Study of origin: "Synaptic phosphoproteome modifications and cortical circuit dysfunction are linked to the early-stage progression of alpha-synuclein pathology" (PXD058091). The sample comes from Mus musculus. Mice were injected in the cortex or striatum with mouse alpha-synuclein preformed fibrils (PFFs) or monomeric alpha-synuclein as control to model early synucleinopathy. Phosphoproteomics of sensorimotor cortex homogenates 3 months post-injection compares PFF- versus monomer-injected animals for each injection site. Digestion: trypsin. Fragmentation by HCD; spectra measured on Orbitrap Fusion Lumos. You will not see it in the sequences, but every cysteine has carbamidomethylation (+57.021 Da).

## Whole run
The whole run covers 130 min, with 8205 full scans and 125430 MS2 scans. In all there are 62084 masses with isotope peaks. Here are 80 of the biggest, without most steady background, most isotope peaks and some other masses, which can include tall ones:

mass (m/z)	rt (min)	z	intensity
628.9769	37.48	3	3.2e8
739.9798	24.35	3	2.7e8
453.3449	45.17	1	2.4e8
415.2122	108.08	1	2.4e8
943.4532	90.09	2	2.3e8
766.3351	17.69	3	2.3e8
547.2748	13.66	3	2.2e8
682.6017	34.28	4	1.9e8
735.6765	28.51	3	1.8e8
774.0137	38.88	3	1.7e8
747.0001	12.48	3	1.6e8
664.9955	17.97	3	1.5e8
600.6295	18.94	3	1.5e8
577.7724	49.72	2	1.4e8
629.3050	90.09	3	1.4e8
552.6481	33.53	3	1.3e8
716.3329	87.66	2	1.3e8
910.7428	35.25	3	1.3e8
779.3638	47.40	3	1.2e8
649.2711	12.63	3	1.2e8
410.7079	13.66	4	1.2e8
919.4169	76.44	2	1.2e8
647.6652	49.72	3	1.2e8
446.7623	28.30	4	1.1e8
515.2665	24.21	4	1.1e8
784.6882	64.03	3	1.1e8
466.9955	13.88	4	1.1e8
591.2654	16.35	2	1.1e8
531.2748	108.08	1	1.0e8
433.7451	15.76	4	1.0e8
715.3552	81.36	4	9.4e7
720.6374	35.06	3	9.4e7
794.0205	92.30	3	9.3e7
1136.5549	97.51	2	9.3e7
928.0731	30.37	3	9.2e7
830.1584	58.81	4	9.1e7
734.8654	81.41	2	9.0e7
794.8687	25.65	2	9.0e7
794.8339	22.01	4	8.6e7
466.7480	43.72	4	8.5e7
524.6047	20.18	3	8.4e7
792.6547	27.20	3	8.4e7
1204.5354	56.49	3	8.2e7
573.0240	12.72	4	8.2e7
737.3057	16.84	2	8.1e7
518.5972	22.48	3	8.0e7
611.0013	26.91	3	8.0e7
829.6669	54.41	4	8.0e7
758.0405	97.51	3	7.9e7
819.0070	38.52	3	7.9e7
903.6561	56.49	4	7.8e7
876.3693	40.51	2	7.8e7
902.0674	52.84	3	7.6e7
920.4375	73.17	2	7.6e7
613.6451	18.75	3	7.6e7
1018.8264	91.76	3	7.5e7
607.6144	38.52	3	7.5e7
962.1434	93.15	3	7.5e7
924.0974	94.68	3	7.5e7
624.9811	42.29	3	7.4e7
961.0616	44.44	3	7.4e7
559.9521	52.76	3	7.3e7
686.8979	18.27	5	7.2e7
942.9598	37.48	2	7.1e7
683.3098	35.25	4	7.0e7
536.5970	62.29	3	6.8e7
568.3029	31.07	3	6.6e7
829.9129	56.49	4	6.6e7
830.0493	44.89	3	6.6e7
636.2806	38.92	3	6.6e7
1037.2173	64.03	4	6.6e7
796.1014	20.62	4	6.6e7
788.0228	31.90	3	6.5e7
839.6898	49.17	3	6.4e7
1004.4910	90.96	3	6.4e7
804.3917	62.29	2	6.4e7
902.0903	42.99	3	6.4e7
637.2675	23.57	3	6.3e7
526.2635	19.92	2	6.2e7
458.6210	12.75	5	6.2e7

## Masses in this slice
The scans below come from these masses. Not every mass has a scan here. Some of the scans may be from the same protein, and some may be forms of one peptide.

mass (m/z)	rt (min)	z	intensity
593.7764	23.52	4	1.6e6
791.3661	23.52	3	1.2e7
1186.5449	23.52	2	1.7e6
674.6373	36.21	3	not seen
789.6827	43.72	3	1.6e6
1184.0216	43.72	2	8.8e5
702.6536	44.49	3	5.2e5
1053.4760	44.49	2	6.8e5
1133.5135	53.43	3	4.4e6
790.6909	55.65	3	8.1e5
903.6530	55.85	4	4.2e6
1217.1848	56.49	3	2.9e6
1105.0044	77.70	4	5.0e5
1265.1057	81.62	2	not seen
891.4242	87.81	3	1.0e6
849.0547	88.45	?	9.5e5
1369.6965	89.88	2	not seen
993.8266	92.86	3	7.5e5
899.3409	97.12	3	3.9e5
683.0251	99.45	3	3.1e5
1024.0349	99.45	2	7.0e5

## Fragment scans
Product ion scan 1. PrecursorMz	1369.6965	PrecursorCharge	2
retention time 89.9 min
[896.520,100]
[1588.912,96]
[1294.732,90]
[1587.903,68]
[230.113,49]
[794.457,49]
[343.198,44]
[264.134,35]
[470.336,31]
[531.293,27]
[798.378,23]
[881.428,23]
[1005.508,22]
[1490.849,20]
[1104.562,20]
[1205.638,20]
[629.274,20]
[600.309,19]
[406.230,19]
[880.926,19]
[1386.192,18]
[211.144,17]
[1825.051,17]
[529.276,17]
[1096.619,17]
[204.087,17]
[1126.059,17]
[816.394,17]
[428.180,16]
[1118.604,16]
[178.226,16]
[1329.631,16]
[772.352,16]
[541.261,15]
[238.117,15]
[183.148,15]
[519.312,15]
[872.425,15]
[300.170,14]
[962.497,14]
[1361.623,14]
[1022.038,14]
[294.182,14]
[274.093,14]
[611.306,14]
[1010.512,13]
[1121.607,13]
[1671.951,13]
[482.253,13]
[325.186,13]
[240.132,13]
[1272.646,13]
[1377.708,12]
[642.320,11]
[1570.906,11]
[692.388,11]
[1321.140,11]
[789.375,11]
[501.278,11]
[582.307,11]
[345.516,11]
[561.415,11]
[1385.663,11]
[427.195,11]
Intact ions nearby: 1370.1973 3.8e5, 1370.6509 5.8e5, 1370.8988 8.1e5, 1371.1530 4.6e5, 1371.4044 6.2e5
Fragment matches: y4 = 470.34; y8 = 896.52; y10 +SL = 1096.62; y12 +PT = 1294.73; y14 +PV = 1490.85; y15 +P = 1587.90; y15^2+ = 794.46; b2 +TQ = 230.11; b3 +L = 343.20; b4 +W = 529.28; b5 +A = 600.31; b7 +SE = 816.39; y15-NH3 = 1570.91; b3-H2O = 325.19; b5-H2O = 582.31; b7-H2O = 798.38; a4 = 501.28; int LP-CO = 183.15; int LP = 211.14; int PPV = 294.18; int LW = 300.17; int PSQN = 427.20; y15 13C = 1588.91
Assignment: TQLWASEPGT(ph)PPVPTSLPSQNPILK (confidence 75%) or TQLWAS(ph)EPGTPPVPTSLPSQNPILK (confidence 15%)
Localization is not certain.
Source protein: Serrate RNA effector molecule homolog (Srrt, Q99MR6)

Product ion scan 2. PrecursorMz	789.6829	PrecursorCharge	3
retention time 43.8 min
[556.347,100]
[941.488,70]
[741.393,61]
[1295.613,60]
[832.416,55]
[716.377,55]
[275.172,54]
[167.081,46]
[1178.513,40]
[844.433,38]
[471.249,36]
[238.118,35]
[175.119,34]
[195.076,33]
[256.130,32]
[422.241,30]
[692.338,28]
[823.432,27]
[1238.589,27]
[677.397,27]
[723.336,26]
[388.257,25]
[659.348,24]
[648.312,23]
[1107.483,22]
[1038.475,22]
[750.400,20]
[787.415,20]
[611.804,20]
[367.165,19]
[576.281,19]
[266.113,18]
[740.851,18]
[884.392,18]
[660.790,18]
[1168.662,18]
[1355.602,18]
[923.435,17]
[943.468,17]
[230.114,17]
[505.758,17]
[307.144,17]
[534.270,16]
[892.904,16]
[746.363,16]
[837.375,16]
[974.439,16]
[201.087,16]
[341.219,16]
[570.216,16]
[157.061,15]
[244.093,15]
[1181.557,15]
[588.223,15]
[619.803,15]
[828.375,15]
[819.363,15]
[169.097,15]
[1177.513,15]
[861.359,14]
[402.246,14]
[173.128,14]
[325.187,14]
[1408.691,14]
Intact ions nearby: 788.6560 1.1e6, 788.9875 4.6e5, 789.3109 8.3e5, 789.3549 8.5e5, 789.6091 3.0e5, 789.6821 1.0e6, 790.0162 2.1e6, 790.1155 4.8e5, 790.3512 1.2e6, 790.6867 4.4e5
Fragment matches: y3 +GAK = 275.17; y4 +L = 388.26; y6 +PA = 556.35; y7 +C = 716.38; y8 +A = 787.42; y9 +G = 844.43; y10 +P = 941.49; y10^2+ = 471.25; b10 = 861.36; b11 +L = 974.44; y11-H3PO4^2+ = 505.76; y12-H3PO4^2+ = 534.27; y15-H3PO4 = 1238.59; y15-H3PO4^2+ = 619.80; y16-H3PO4 = 1295.61; y16-H3PO4^2+ = 648.31; y17-H3PO4 = 1408.69; y20-H3PO4^2+ = 832.42; b2-H2O = 157.06; b3-H2O = 244.09; b7-H2O = 588.22; int PA = 169.10; int AE = 201.09; int PSA-H2O = 238.12; int PSA = 256.13
Assignment: SSSSGAEPSALGGGGGS(ph)PGACPALGAK (confidence 99%)
Source protein: Reticulon-3 (Rtn3, Q9ES97)

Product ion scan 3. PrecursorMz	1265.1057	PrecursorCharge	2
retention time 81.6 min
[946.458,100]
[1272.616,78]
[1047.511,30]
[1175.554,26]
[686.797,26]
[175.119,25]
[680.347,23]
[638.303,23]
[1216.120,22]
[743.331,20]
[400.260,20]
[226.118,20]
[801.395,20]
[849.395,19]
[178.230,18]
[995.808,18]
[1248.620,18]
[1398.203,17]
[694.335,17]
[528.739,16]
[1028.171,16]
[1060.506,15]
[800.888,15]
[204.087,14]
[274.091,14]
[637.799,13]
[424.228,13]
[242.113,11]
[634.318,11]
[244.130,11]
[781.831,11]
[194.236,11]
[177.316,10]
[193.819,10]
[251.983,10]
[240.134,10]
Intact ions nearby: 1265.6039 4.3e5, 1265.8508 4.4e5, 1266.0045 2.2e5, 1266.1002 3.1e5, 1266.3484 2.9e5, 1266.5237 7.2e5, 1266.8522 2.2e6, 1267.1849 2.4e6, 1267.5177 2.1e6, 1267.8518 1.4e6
Fragment matches: y1 +R = 175.12; b7 = 638.30; b9 +PN = 849.40; b10 +P = 946.46; b11 +T = 1047.51; b13 +AG = 1175.55; int GPS = 242.11
Assignment: EGPSPVAPNPTAGVDSMAREEVYR (confidence 90%)
Source protein: Epidermal growth factor-like protein 7 (Egfl7, Q9QXT5)

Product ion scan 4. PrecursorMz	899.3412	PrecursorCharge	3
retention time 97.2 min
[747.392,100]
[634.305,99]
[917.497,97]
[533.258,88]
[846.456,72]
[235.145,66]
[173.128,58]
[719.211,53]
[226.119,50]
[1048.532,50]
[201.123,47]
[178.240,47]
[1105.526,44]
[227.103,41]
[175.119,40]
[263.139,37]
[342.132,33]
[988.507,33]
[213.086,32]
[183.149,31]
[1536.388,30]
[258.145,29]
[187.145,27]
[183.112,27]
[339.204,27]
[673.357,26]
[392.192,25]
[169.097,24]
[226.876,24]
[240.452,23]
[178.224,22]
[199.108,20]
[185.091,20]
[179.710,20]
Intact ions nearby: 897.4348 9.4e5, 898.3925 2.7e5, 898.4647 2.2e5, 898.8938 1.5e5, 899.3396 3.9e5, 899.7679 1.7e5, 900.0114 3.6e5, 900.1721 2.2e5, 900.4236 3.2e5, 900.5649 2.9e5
Fragment matches: y5 = 533.26; y6 +T = 634.31; y7 +L = 747.39; y8 +V = 846.46; y9 +A = 917.50; y10 +M = 1048.53; b2 +YV = 263.14; y2-H2O = 258.15; a2 = 235.15; int PE-CO = 199.11; int PE = 227.10; int PED = 342.13
Assignment: YVEDT(ph)DGS(ph)S(ph)PEDLMAVLTGAEEK (confidence 80%)
Source protein: Reticulon-3 (Rtn3, Q9ES97), if the peptide is right

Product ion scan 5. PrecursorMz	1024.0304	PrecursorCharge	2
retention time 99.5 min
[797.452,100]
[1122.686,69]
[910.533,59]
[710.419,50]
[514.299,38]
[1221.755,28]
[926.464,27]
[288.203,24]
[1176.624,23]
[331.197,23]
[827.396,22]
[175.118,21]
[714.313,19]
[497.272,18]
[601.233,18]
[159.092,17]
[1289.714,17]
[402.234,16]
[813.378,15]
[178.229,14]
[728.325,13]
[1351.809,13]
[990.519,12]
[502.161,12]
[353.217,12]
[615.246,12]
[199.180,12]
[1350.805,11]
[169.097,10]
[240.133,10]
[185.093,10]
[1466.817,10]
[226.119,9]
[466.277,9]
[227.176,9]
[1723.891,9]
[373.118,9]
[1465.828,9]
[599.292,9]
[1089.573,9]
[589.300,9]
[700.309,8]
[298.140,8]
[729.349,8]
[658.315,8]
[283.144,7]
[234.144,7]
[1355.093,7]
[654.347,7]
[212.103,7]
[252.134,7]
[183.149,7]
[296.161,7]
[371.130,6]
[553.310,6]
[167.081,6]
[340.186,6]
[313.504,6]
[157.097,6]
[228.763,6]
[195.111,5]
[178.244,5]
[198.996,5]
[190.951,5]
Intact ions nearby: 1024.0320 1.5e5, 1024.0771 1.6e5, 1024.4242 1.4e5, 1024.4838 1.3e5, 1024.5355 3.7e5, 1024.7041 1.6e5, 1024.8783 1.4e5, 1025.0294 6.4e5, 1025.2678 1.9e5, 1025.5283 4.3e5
Fragment matches: y1 +R = 175.12; y2 +L = 288.20; y4 +PE = 514.30; y6 +PV = 710.42; y7 +S = 797.45; y8 +L = 910.53; y10 +VL = 1122.69; y11 +V = 1221.76; y12 +E = 1350.81; y13 +D = 1465.83; b2 +LL = 227.18; y4-NH3 = 497.27; b4-H3PO4 = 353.22; b6-H3PO4 = 599.29; b7-H3PO4 = 728.33; b8-H3PO4 = 827.40; b9-H3PO4 = 926.46; a2 = 199.18; int SP-CO = 157.10; int SP-H2O = 167.08; int SP = 185.09; int PEL = 340.19; y12 13C = 1351.81
Assignment: LLGS(ph)MDEVVLLSPVPELR (confidence 99%)
Source protein: Anaphase-promoting complex subunit 1 (Anapc1, P53995)

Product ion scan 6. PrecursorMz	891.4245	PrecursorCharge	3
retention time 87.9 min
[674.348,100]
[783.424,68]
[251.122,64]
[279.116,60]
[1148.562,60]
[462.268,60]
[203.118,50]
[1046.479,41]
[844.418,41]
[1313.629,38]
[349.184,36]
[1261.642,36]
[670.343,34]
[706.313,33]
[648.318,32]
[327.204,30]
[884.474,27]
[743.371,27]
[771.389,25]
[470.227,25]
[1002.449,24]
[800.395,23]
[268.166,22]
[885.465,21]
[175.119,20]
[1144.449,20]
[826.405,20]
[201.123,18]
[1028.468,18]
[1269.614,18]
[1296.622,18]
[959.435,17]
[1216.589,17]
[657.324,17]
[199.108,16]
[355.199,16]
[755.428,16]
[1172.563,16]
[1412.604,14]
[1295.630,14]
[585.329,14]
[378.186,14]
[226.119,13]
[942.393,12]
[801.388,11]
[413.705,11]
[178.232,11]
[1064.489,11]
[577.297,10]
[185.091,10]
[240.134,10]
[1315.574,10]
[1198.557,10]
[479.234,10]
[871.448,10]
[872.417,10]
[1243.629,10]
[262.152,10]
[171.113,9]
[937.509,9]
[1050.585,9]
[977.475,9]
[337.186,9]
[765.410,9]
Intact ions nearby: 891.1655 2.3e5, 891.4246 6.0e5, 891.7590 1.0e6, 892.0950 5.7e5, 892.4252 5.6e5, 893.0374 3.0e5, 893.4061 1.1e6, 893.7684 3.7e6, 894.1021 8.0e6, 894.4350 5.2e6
Fragment matches: y1 +R = 175.12; y2 +S = 262.15; y3 +S = 349.18; y4 +L = 462.27; y5 +D = 577.30; y6 +P = 674.35; y8 +TS(ph) = 942.39; y10 +SD = 1144.45; y13^2+ +PGL = 706.31; b2 +FM = 279.12; b3 +V = 378.19; b4 +T = 479.23; b10 = 1148.56; b11 +I = 1261.64; y6-NH3 = 657.32; y7-H3PO4 = 743.37; y8-H3PO4 = 844.42; y9-H3PO4 = 959.44; y10-H3PO4 = 1046.48; y12-H3PO4 = 1216.59; y13-H3PO4 = 1313.63; b11-H2O = 1243.63; a2 = 251.12; int GL = 171.11; int TP = 199.11; int VT = 201.12; int IPG = 268.17; int PTK = 327.20; int PGLS = 355.20; int PGLSD = 470.23; int PTKIDD = 670.34
Assignment: FMVTPTKIDDIPGLSDTS(ph)PDLSSR (confidence 98%)
Source protein: Solute carrier family 12 member 6 (Slc12a6, Q924N4)

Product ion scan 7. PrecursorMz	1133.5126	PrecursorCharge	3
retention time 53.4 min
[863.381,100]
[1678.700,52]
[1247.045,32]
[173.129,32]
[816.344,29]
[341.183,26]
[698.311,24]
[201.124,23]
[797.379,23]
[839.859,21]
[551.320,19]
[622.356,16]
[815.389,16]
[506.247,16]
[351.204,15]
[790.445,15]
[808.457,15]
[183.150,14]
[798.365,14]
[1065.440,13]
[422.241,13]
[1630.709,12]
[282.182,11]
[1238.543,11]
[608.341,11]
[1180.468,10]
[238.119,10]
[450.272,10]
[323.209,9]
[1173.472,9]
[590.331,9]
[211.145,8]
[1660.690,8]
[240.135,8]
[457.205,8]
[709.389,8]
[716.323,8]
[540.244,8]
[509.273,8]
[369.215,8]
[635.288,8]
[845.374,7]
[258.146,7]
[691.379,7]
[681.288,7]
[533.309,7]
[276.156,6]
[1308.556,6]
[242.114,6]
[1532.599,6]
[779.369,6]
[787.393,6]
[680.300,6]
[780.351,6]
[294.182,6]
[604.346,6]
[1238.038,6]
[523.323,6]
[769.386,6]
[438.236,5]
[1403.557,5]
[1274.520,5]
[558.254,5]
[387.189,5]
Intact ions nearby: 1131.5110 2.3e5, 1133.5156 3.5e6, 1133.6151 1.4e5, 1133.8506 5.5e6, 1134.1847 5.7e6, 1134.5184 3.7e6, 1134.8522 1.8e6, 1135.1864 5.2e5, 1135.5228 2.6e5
Fragment matches: y2 +EK = 276.16; y4 +TE = 506.25; y5 +E = 635.29; y7 +PM = 863.38; y9 +SD = 1065.44; y10 +D = 1180.47; y11 +K = 1308.56; y15 = 1678.70; y15^2+ = 839.86; y24^2+ = 1247.05; b2 +TV = 201.12; b3 +G = 258.15; y3-H2O = 387.19; y7-H2O = 845.37; y15-H2O = 1660.69; y24-H2O^2+ = 1238.04; y24-NH3^2+ = 1238.54; b3-H2O = 240.14; b4-H3PO4 = 341.18; b5-H3PO4 = 438.24; b6-H3PO4 = 551.32; b7-H3PO4 = 622.36; b8-H3PO4 = 709.39; b9-H3PO4 = 808.46; a2 = 173.13; int PI-CO = 183.15; int PI = 211.15; int PGS = 242.11; int PIA = 282.18; int PIAS = 369.22; int PGSTN = 457.21; int PGSTNT = 558.25
Assignment: TVGT(ph)PIASVPGSTNTGTVPGSEKDSDPMETEEK (confidence 60%) or TVGTPIAS(ph)VPGSTNTGTVPGSEKDSDPMETEEK (confidence 15%) or T(ph)VGTPIASVPGSTNTGTVPGSEKDSDPMETEEK (confidence 10%)
Localization is not certain.
Source protein: 26S proteasome non-ATPase regulatory subunit 1 (Psmd1, Q3TXS7)

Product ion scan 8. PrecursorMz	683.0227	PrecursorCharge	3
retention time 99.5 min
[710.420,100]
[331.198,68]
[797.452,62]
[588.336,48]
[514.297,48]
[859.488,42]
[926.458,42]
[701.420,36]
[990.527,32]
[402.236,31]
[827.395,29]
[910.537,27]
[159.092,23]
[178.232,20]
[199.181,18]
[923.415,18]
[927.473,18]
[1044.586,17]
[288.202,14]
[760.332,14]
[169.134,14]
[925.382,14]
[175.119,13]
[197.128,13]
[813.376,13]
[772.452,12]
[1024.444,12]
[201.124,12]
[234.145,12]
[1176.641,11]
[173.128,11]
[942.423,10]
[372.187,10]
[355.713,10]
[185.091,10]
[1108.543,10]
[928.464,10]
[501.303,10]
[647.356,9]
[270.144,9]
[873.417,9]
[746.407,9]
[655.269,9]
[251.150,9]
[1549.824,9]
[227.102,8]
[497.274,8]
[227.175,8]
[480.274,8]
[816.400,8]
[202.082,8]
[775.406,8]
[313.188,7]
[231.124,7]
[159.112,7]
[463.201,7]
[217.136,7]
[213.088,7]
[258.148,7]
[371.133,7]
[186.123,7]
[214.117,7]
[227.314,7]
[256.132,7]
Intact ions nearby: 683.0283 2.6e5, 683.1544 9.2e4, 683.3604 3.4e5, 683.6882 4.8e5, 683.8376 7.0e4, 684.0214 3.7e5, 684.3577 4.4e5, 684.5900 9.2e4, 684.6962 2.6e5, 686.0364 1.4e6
Same neutral mass as scan 5, in a different charge state and at about the same time. Shared peaks include that scan's b2, y1, y2, y4, y6, y7 and y8.
Fragment matches: y1 +R = 175.12; y2 +L = 288.20; y4 +PE = 514.30; y6 +PV = 710.42; y6^2+ = 355.71; y7 +S = 797.45; y8 +L = 910.54; b2 +LL = 227.18; b8 = 925.38; b9 +V = 1024.44; y4-NH3 = 497.27; b8-H3PO4 = 827.40; b9-H3PO4 = 926.46; a2 = 199.18
Assignment: LLGS(ph)MDEVVLLSPVPELR (confidence 99%)
Source protein: Anaphase-promoting complex subunit 1 (Anapc1, P53995)

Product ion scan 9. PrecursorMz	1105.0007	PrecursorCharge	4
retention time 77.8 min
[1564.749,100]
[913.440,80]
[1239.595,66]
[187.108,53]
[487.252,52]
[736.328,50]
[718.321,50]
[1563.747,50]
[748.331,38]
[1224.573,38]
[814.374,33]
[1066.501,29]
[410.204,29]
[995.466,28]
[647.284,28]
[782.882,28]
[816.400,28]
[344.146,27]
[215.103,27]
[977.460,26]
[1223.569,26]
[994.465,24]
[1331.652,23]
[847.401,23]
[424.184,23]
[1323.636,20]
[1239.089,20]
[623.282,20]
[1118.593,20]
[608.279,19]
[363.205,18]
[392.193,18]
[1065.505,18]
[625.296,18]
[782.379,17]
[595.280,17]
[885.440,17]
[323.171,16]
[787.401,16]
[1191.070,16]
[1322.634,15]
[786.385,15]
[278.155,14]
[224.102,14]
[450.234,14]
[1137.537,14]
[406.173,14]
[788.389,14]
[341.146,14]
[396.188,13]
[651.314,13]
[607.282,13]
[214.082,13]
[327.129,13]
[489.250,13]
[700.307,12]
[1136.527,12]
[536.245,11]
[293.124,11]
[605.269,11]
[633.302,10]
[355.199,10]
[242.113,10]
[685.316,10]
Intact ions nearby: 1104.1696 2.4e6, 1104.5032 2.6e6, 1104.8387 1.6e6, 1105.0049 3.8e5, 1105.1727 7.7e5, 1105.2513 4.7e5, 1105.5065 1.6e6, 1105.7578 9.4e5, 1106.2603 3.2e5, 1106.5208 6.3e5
Fragment matches: y22^2+ = 1322.63; b5 = 487.25; b6 +C = 647.28; b7 +T = 748.33; y4-H2O = 489.25; b3-H2O = 242.11
Assignment: TTGQVCTIDQGQM(ox)GFMHHPPFFTSEPPSIYQWVSSCLK via the M+2 peak (confidence 15%) or TTGQVCTIDQGQMGFM(ox)HHPPFFTSEPPSIYQWVSSCLK via the M+2 peak (confidence 15%) or TTGQVCTIDQ(deam)GQM(ox)GFMHHPPFFTSEPPSIYQWVSSCLK via the M+1 peak (confidence 10%) or TTGQVCTIDQGQ(deam)M(ox)GFMHHPPFFTSEPPSIYQWVSSCLK via the M+1 peak (confidence 10%)
Source protein: Anaphase-promoting complex subunit 1 (Anapc1, P53995), if the peptide is right

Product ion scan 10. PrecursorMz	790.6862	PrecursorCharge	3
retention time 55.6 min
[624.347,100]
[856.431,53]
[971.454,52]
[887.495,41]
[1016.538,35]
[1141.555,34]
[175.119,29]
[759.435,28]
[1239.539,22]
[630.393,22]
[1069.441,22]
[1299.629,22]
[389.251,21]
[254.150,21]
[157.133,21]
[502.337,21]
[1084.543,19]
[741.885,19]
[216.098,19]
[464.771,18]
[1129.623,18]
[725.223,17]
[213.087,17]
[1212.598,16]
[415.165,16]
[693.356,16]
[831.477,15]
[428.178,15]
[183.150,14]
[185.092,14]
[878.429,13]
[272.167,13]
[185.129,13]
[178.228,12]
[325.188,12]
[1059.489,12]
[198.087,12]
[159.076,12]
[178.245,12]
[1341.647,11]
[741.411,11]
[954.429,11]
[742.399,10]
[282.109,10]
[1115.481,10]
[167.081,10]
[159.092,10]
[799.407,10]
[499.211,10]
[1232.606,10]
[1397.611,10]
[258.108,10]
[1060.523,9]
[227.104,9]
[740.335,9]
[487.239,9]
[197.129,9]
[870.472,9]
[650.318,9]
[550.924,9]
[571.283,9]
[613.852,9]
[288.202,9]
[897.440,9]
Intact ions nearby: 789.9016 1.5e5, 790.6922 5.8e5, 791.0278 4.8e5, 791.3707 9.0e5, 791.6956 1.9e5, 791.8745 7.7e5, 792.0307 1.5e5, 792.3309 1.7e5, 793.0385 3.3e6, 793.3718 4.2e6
Fragment matches: y1 +R = 175.12; y2 +I = 288.20; y3 +T = 389.25; y4 +L = 502.34; y5 +Q = 630.39; y6 +E = 759.44; y7 +Q = 887.50; y8 +E = 1016.54; y9 +L = 1129.62; y7-NH3 = 870.47; y15-H3PO4^2+ = 878.43; y16-NH3^2+ = 954.43; b2-H2O = 213.09; b5-H2O = 428.18; b6-H2O = 499.21; int TGG-H2O = 198.09; int TGG = 216.10; int PTM(ox)S(ph)PD = 725.22
Assignment: ETTGGAPTM(ox)S(ph)PDLEQEQLTIR (confidence 80%) or ETTGGAPT(ph)M(ox)SPDLEQEQLTIR (confidence 10%)
Localization is not certain.
Source protein: Reticulon-3 (Rtn3, Q9ES97)

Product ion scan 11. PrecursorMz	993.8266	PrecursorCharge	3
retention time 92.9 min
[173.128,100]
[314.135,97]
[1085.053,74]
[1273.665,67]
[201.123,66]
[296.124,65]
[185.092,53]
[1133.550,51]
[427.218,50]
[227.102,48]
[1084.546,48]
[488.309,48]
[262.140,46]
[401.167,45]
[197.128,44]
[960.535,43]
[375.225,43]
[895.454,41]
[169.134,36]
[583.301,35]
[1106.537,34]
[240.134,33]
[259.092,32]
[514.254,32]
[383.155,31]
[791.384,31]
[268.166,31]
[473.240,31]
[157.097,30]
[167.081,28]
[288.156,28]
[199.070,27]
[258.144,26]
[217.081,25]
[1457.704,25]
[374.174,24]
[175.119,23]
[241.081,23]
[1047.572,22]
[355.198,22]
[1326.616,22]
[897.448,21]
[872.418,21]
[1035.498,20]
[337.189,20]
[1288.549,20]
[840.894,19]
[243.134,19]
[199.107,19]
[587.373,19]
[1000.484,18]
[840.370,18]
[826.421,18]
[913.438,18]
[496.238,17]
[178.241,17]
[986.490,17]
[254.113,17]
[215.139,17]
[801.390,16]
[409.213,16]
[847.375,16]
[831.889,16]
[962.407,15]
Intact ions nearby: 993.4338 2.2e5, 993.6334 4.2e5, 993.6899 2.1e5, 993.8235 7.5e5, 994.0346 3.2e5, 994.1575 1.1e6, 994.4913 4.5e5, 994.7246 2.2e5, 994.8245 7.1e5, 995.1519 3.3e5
Fragment matches: y2 +DK = 262.14; y3 +I = 375.23; y4 +I = 488.31; y5 +V = 587.37; y8 +PFE = 960.54; y9 +S = 1047.57; y11 +PE = 1273.67; y18^2+ = 1035.50; y20^2+ +PV = 1133.55; b2 +SL = 201.12; b3 +S = 288.16; a2 = 173.13; int VAS-H2O = 240.13; int VAS = 258.14; int PVA = 268.17; int PSE-H2O = 296.12; int PSE = 314.14; int PVAS = 355.20; int PFE = 374.17; int SPSE = 401.17; int PSEL = 427.22; int PFEV = 473.24
Assignment: SLSPSELPVASVEKDS(ph)PESPFEVIIDK (confidence 85%) or SLSPSELPVAS(ph)VEKDSPESPFEVIIDK (confidence 5%)
Localization is not certain.
Source protein: Reticulon-3 (Rtn3, Q9ES97)

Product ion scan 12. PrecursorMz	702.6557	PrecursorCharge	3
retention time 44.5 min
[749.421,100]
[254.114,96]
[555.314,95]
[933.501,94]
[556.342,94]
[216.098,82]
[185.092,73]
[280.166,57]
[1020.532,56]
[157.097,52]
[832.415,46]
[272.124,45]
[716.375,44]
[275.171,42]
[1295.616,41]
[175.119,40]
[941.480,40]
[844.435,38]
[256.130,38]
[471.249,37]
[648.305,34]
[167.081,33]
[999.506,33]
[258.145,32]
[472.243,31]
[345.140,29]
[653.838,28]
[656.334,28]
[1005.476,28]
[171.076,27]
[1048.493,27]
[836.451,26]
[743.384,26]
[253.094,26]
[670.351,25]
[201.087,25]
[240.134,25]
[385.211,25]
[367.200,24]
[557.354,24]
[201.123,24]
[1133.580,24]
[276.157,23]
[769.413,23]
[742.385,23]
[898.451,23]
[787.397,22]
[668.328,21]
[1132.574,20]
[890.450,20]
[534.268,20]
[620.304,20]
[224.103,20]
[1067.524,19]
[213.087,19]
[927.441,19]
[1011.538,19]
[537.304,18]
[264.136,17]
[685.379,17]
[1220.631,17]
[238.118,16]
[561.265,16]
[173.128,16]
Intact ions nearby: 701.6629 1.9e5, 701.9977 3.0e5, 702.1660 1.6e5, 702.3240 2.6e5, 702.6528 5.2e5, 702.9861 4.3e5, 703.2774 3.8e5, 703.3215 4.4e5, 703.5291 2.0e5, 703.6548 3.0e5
Relative to scan 2, this peptide measures about 261.08 Da lighter. The peaks in common include scan 2's y3, y6, y7, y9, y10 and y10^2+.
Fragment matches: y3 +GAK = 275.17; y6 +PAL = 556.34; y7 +C = 716.38; y9 +GA = 844.44; y10 +P = 941.48; y10^2+ = 471.25; b3 +SGA = 216.10; b4 +E = 345.14; y2-NH3 = 201.12; y3-NH3 = 258.15; y12-H3PO4 = 1067.52; y12-H3PO4^2+ = 534.27; y16-H3PO4 = 1295.62; y16-H3PO4^2+ = 648.31; y20-H3PO4^2+ = 832.42; int PSA-H2O = 238.12; int PSA = 256.13
Assignment: SGAEPSALGGGGGS(ph)PGACPALGAK (confidence 90%)
Source protein: Reticulon-3 (Rtn3, Q9ES97)

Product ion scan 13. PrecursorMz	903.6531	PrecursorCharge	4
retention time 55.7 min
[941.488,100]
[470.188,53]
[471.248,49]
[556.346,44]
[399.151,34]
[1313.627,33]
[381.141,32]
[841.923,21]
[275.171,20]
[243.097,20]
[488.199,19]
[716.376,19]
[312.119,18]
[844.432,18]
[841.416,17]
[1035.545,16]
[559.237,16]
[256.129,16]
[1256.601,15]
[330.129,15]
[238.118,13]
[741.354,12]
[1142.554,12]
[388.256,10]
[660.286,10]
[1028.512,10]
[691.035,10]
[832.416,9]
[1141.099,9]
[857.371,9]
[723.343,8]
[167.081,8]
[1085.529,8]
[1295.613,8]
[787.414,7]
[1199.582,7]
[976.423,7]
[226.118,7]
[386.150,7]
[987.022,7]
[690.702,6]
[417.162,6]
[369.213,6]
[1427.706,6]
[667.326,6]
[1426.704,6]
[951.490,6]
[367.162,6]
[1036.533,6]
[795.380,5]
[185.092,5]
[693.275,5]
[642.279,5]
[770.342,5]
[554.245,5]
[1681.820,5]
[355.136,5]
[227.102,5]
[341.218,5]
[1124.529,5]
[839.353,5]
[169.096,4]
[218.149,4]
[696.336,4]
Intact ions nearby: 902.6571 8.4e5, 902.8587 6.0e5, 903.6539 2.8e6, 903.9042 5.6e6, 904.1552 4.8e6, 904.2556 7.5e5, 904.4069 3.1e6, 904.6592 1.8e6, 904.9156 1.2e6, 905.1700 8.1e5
Against scan 2, this peptide measures about 1244.56 Da heavier. The peaks in common include that scan's y3, y4, y6, y7, y8, y9, y10 and y10^2+.
Fragment matches: y2 +AK = 218.15; y3 +G = 275.17; y4 +L = 388.26; y6 +PA = 556.35; y7 +C = 716.38; y8 +A = 787.41; y9 +G = 844.43; y10 +P = 941.49; y10^2+ = 471.25; y11 +S = 1028.51; y12 +G = 1085.53; y13 +G = 1142.55; y14 +G = 1199.58; y15 +G = 1256.60; y16 +G = 1313.63; y17 +L = 1426.70; y20 +PSA = 1681.82; y20^2+ = 841.42; b2 +(ac)-AE = 243.10; b3 +S = 330.13; b4 +S = 417.16; b5 +A = 488.20; b6 +A = 559.24; b7 +T = 660.29; y16-H2O = 1295.61; y20-H2O^2+ = 832.42; b3-H2O = 312.12; b4-H2O = 399.15; b5-H2O = 470.19; b7-H2O = 642.28; b9-H3PO4 = 857.37; int PS-H2O = 167.08; int PA = 169.10; int PS = 185.09; int PGA = 226.12; int EP = 227.10; int PSA-H2O = 238.12; int PSA = 256.13; int PSAL = 369.21; int PGAC = 386.15; y20^2+ 13C = 841.92; y17 13C = 1427.71
Assignment: (ac)-AESSAATQS(ph)PSVSSSSSGAEPSALGGGGGSPGACPALGAK (confidence 65%) or (ac)-AESSAATQSPS(ph)VSSSSSGAEPSALGGGGGSPGACPALGAK (confidence 5%) or (ac)-AESSAATQSPSVS(ph)SSSSGAEPSALGGGGGSPGACPALGAK (confidence 5%) or (ac)-AESSAATQSPSVSS(ph)SSSGAEPSALGGGGGSPGACPALGAK (confidence 5%)
Localization is not certain.
Source protein: Reticulon-3 (Rtn3, Q9ES97)

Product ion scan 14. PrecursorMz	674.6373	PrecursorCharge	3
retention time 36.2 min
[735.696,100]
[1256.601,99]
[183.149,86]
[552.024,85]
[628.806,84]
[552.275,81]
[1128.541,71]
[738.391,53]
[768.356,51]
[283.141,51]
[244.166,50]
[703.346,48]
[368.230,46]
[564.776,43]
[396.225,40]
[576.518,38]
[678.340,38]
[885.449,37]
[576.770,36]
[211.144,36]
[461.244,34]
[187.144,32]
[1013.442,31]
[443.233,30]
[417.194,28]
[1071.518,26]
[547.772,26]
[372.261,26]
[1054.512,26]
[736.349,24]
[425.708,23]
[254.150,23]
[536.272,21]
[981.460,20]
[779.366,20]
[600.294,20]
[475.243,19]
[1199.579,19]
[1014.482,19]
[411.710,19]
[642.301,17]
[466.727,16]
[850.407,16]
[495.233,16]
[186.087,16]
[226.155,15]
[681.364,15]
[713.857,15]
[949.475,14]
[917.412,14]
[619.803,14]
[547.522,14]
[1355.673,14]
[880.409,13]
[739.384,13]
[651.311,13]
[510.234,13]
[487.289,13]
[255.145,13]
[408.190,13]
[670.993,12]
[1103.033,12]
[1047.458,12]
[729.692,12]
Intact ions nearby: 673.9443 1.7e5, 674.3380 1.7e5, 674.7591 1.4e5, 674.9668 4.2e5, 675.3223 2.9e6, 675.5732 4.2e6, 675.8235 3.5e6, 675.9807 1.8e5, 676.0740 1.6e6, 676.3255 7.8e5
Fragment matches: y2 +PK = 244.17; y3 +K = 372.26; y4 +D = 487.29; y6 +GH = 681.36; y7 +G = 738.39; y8^2+ +F = 443.23; y10 +GE = 1071.52; y11 +G = 1128.54; y11^2+ = 564.78; y12 +A = 1199.58; y12^2+ = 600.29; y13 +G = 1256.60; y13^2+ = 628.81; y14 +V = 1355.67; y14^2+ = 678.34; y15^2+ +A = 713.86; y2-H2O = 226.16; y13-H2O^2+ = 619.80; b3-H3PO4 = 255.15; int GAG = 186.09
Assignment: GS(ph)KDQAVGAGGEFGGHDKPK (confidence 99%)
Source protein: Vesicular inhibitory amino acid transporter (Slc32a1, O35633)

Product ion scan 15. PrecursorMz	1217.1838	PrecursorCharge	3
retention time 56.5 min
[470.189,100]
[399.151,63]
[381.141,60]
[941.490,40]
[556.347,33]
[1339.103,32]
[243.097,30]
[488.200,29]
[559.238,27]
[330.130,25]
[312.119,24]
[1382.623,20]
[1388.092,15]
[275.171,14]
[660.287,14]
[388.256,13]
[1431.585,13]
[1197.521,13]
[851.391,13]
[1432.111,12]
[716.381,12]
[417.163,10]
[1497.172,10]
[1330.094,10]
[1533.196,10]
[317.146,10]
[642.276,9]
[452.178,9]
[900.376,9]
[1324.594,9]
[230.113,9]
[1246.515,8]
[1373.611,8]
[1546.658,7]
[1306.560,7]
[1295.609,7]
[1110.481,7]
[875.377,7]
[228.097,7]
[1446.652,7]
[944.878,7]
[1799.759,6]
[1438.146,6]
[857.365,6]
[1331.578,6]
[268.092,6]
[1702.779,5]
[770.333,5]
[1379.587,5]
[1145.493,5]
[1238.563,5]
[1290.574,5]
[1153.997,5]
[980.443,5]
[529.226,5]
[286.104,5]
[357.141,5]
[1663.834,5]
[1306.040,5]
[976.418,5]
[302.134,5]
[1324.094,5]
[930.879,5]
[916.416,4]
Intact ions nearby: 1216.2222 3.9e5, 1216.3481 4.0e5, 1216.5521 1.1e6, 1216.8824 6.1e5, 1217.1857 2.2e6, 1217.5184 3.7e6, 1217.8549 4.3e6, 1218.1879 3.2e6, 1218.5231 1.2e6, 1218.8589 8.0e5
Fragment matches: y3 +GAK = 275.17; y4 +L = 388.26; y6 +PA = 556.35; y7 +C = 716.38; y10 +PGA = 941.49; y16-H3PO4 = 1295.61; y20-H3PO4 = 1663.83; b4-H2O = 357.14
Assignment: AESSAATQS(ph)PSVSSSSSGAEPSALGGGGGS(ph)PGACPALGAK (confidence 35%) or AESSAAT(ph)QSPSVSSSSSGAEPSALGGGGGS(ph)PGACPALGAK (confidence 10%) or AESS(ph)AATQSPSVSSSSSGAEPSALGGGGGS(ph)PGACPALGAK (confidence 5%)
Localization is not certain.
Source protein: Reticulon-3 (Rtn3, Q9ES97), if the peptide is right

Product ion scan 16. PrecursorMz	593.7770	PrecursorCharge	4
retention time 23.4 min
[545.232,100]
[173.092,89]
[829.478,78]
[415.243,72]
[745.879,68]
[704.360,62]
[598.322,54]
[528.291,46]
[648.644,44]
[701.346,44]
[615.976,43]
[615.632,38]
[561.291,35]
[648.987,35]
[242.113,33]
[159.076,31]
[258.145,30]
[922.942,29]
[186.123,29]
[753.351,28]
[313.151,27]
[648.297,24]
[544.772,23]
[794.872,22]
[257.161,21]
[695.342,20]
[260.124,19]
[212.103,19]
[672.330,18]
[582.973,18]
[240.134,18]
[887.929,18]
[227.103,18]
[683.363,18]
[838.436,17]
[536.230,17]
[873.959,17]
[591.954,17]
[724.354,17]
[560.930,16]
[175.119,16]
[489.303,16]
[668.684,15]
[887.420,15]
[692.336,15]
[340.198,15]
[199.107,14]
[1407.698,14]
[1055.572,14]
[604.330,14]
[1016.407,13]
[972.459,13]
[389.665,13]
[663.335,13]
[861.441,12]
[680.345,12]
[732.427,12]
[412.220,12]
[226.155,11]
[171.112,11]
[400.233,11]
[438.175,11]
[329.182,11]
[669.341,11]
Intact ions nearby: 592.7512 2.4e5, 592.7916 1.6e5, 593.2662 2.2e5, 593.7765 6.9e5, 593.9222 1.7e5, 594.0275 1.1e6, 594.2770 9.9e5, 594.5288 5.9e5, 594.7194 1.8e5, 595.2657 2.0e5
Fragment matches: y4 = 489.30; y5 +D = 604.33; y6 +K = 732.43; y7 +P = 829.48; y7^2+ = 415.24; y9 +PE = 1055.57; y9^2+ = 528.29; y13^2+ = 753.35; b2 +TA = 173.09; b3 +S = 260.12; y11-H3PO4^2+ = 598.32; y13-H3PO4^2+ = 704.36; y14-H3PO4^2+ = 794.87; y16-H3PO4^2+ = 887.42; y17-H3PO4^2+ = 922.94; b3-H2O = 242.11; b4-H2O = 313.15; b5-H2O = 412.22; int AS = 159.08; int AV = 171.11; int GK = 186.12; int PE-CO = 199.11; int PK = 226.16; int PE = 227.10; int SAV-H2O = 240.13; int AGK = 257.16; int SAV = 258.15; int ASAV = 329.18; int AGKT(ph) = 438.18; y16-H3PO4^2+ 13C = 887.93
Assignment: TASAVAGKT(ph)PDAS(ph)PEPKDQTLK (confidence 99%)
Source protein: 26S proteasome non-ATPase regulatory subunit 1 (Psmd1, Q3TXS7)

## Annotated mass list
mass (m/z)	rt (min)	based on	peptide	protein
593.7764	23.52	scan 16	TASAVAGKT(ph)PDAS(ph)PEPKDQTLK	Psmd1
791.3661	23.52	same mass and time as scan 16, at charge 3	TASAVAGKT(ph)PDAS(ph)PEPKDQTLK	Psmd1
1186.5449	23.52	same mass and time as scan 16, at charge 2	TASAVAGKT(ph)PDAS(ph)PEPKDQTLK	Psmd1
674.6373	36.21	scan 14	GS(ph)KDQAVGAGGEFGGHDKPK	Slc32a1
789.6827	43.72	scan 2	SSSSGAEPSALGGGGGS(ph)PGACPALGAK	Rtn3
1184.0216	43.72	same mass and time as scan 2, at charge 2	SSSSGAEPSALGGGGGS(ph)PGACPALGAK	Rtn3
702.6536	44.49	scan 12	SGAEPSALGGGGGS(ph)PGACPALGAK	Rtn3
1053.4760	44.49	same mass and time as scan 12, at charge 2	SGAEPSALGGGGGS(ph)PGACPALGAK	Rtn3
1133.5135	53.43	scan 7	TVGT(ph)PIASVPGSTNTGTVPGSEKDSDPMETEEK (site uncertain)	Psmd1
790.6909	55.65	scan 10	ETTGGAPTM(ox)S(ph)PDLEQEQLTIR (site uncertain)	Rtn3
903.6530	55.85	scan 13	(ac)-AESSAATQS(ph)PSVSSSSSGAEPSALGGGGGSPGACPALGAK (site uncertain)	Rtn3
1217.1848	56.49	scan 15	AESSAATQS(ph)PSVSSSSSGAEPSALGGGGGS(ph)PGACPALGAK (only a guess)	Rtn3, if the peptide is right
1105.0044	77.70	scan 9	TTGQVCTIDQGQM(ox)GFMHHPPFFTSEPPSIYQWVSSCLK via the M+2 peak (only a guess)	Anapc1, if the peptide is right
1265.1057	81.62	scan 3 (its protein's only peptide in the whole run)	EGPSPVAPNPTAGVDSMAREEVYR	Egfl7 (rests on one peptide)
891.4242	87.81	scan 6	FMVTPTKIDDIPGLSDTS(ph)PDLSSR	Slc12a6
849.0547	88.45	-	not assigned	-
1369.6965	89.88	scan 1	TQLWASEPGT(ph)PPVPTSLPSQNPILK (site uncertain)	Srrt
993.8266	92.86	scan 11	SLSPSELPVASVEKDS(ph)PESPFEVIIDK (site uncertain)	Rtn3
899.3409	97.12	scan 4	YVEDT(ph)DGS(ph)S(ph)PEDLMAVLTGAEEK (uncertain)	Rtn3, if the peptide is right
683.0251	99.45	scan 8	LLGS(ph)MDEVVLLSPVPELR	Anapc1
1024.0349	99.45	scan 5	LLGS(ph)MDEVVLLSPVPELR	Anapc1

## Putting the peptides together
- Scans 2, 10, 11, 12 and 13: 5 peptides of Reticulon-3 (Rtn3, Q9ES97). These scans cover residues 2-41, 215-241 and 664-684 of its 964 residues. Scans 4 and 15 may belong here too.
- Scans 7 and 16: 2 peptides of 26S proteasome non-ATPase regulatory subunit 1 (Psmd1, Q3TXS7). These scans cover residues 270-324 of its 953 residues.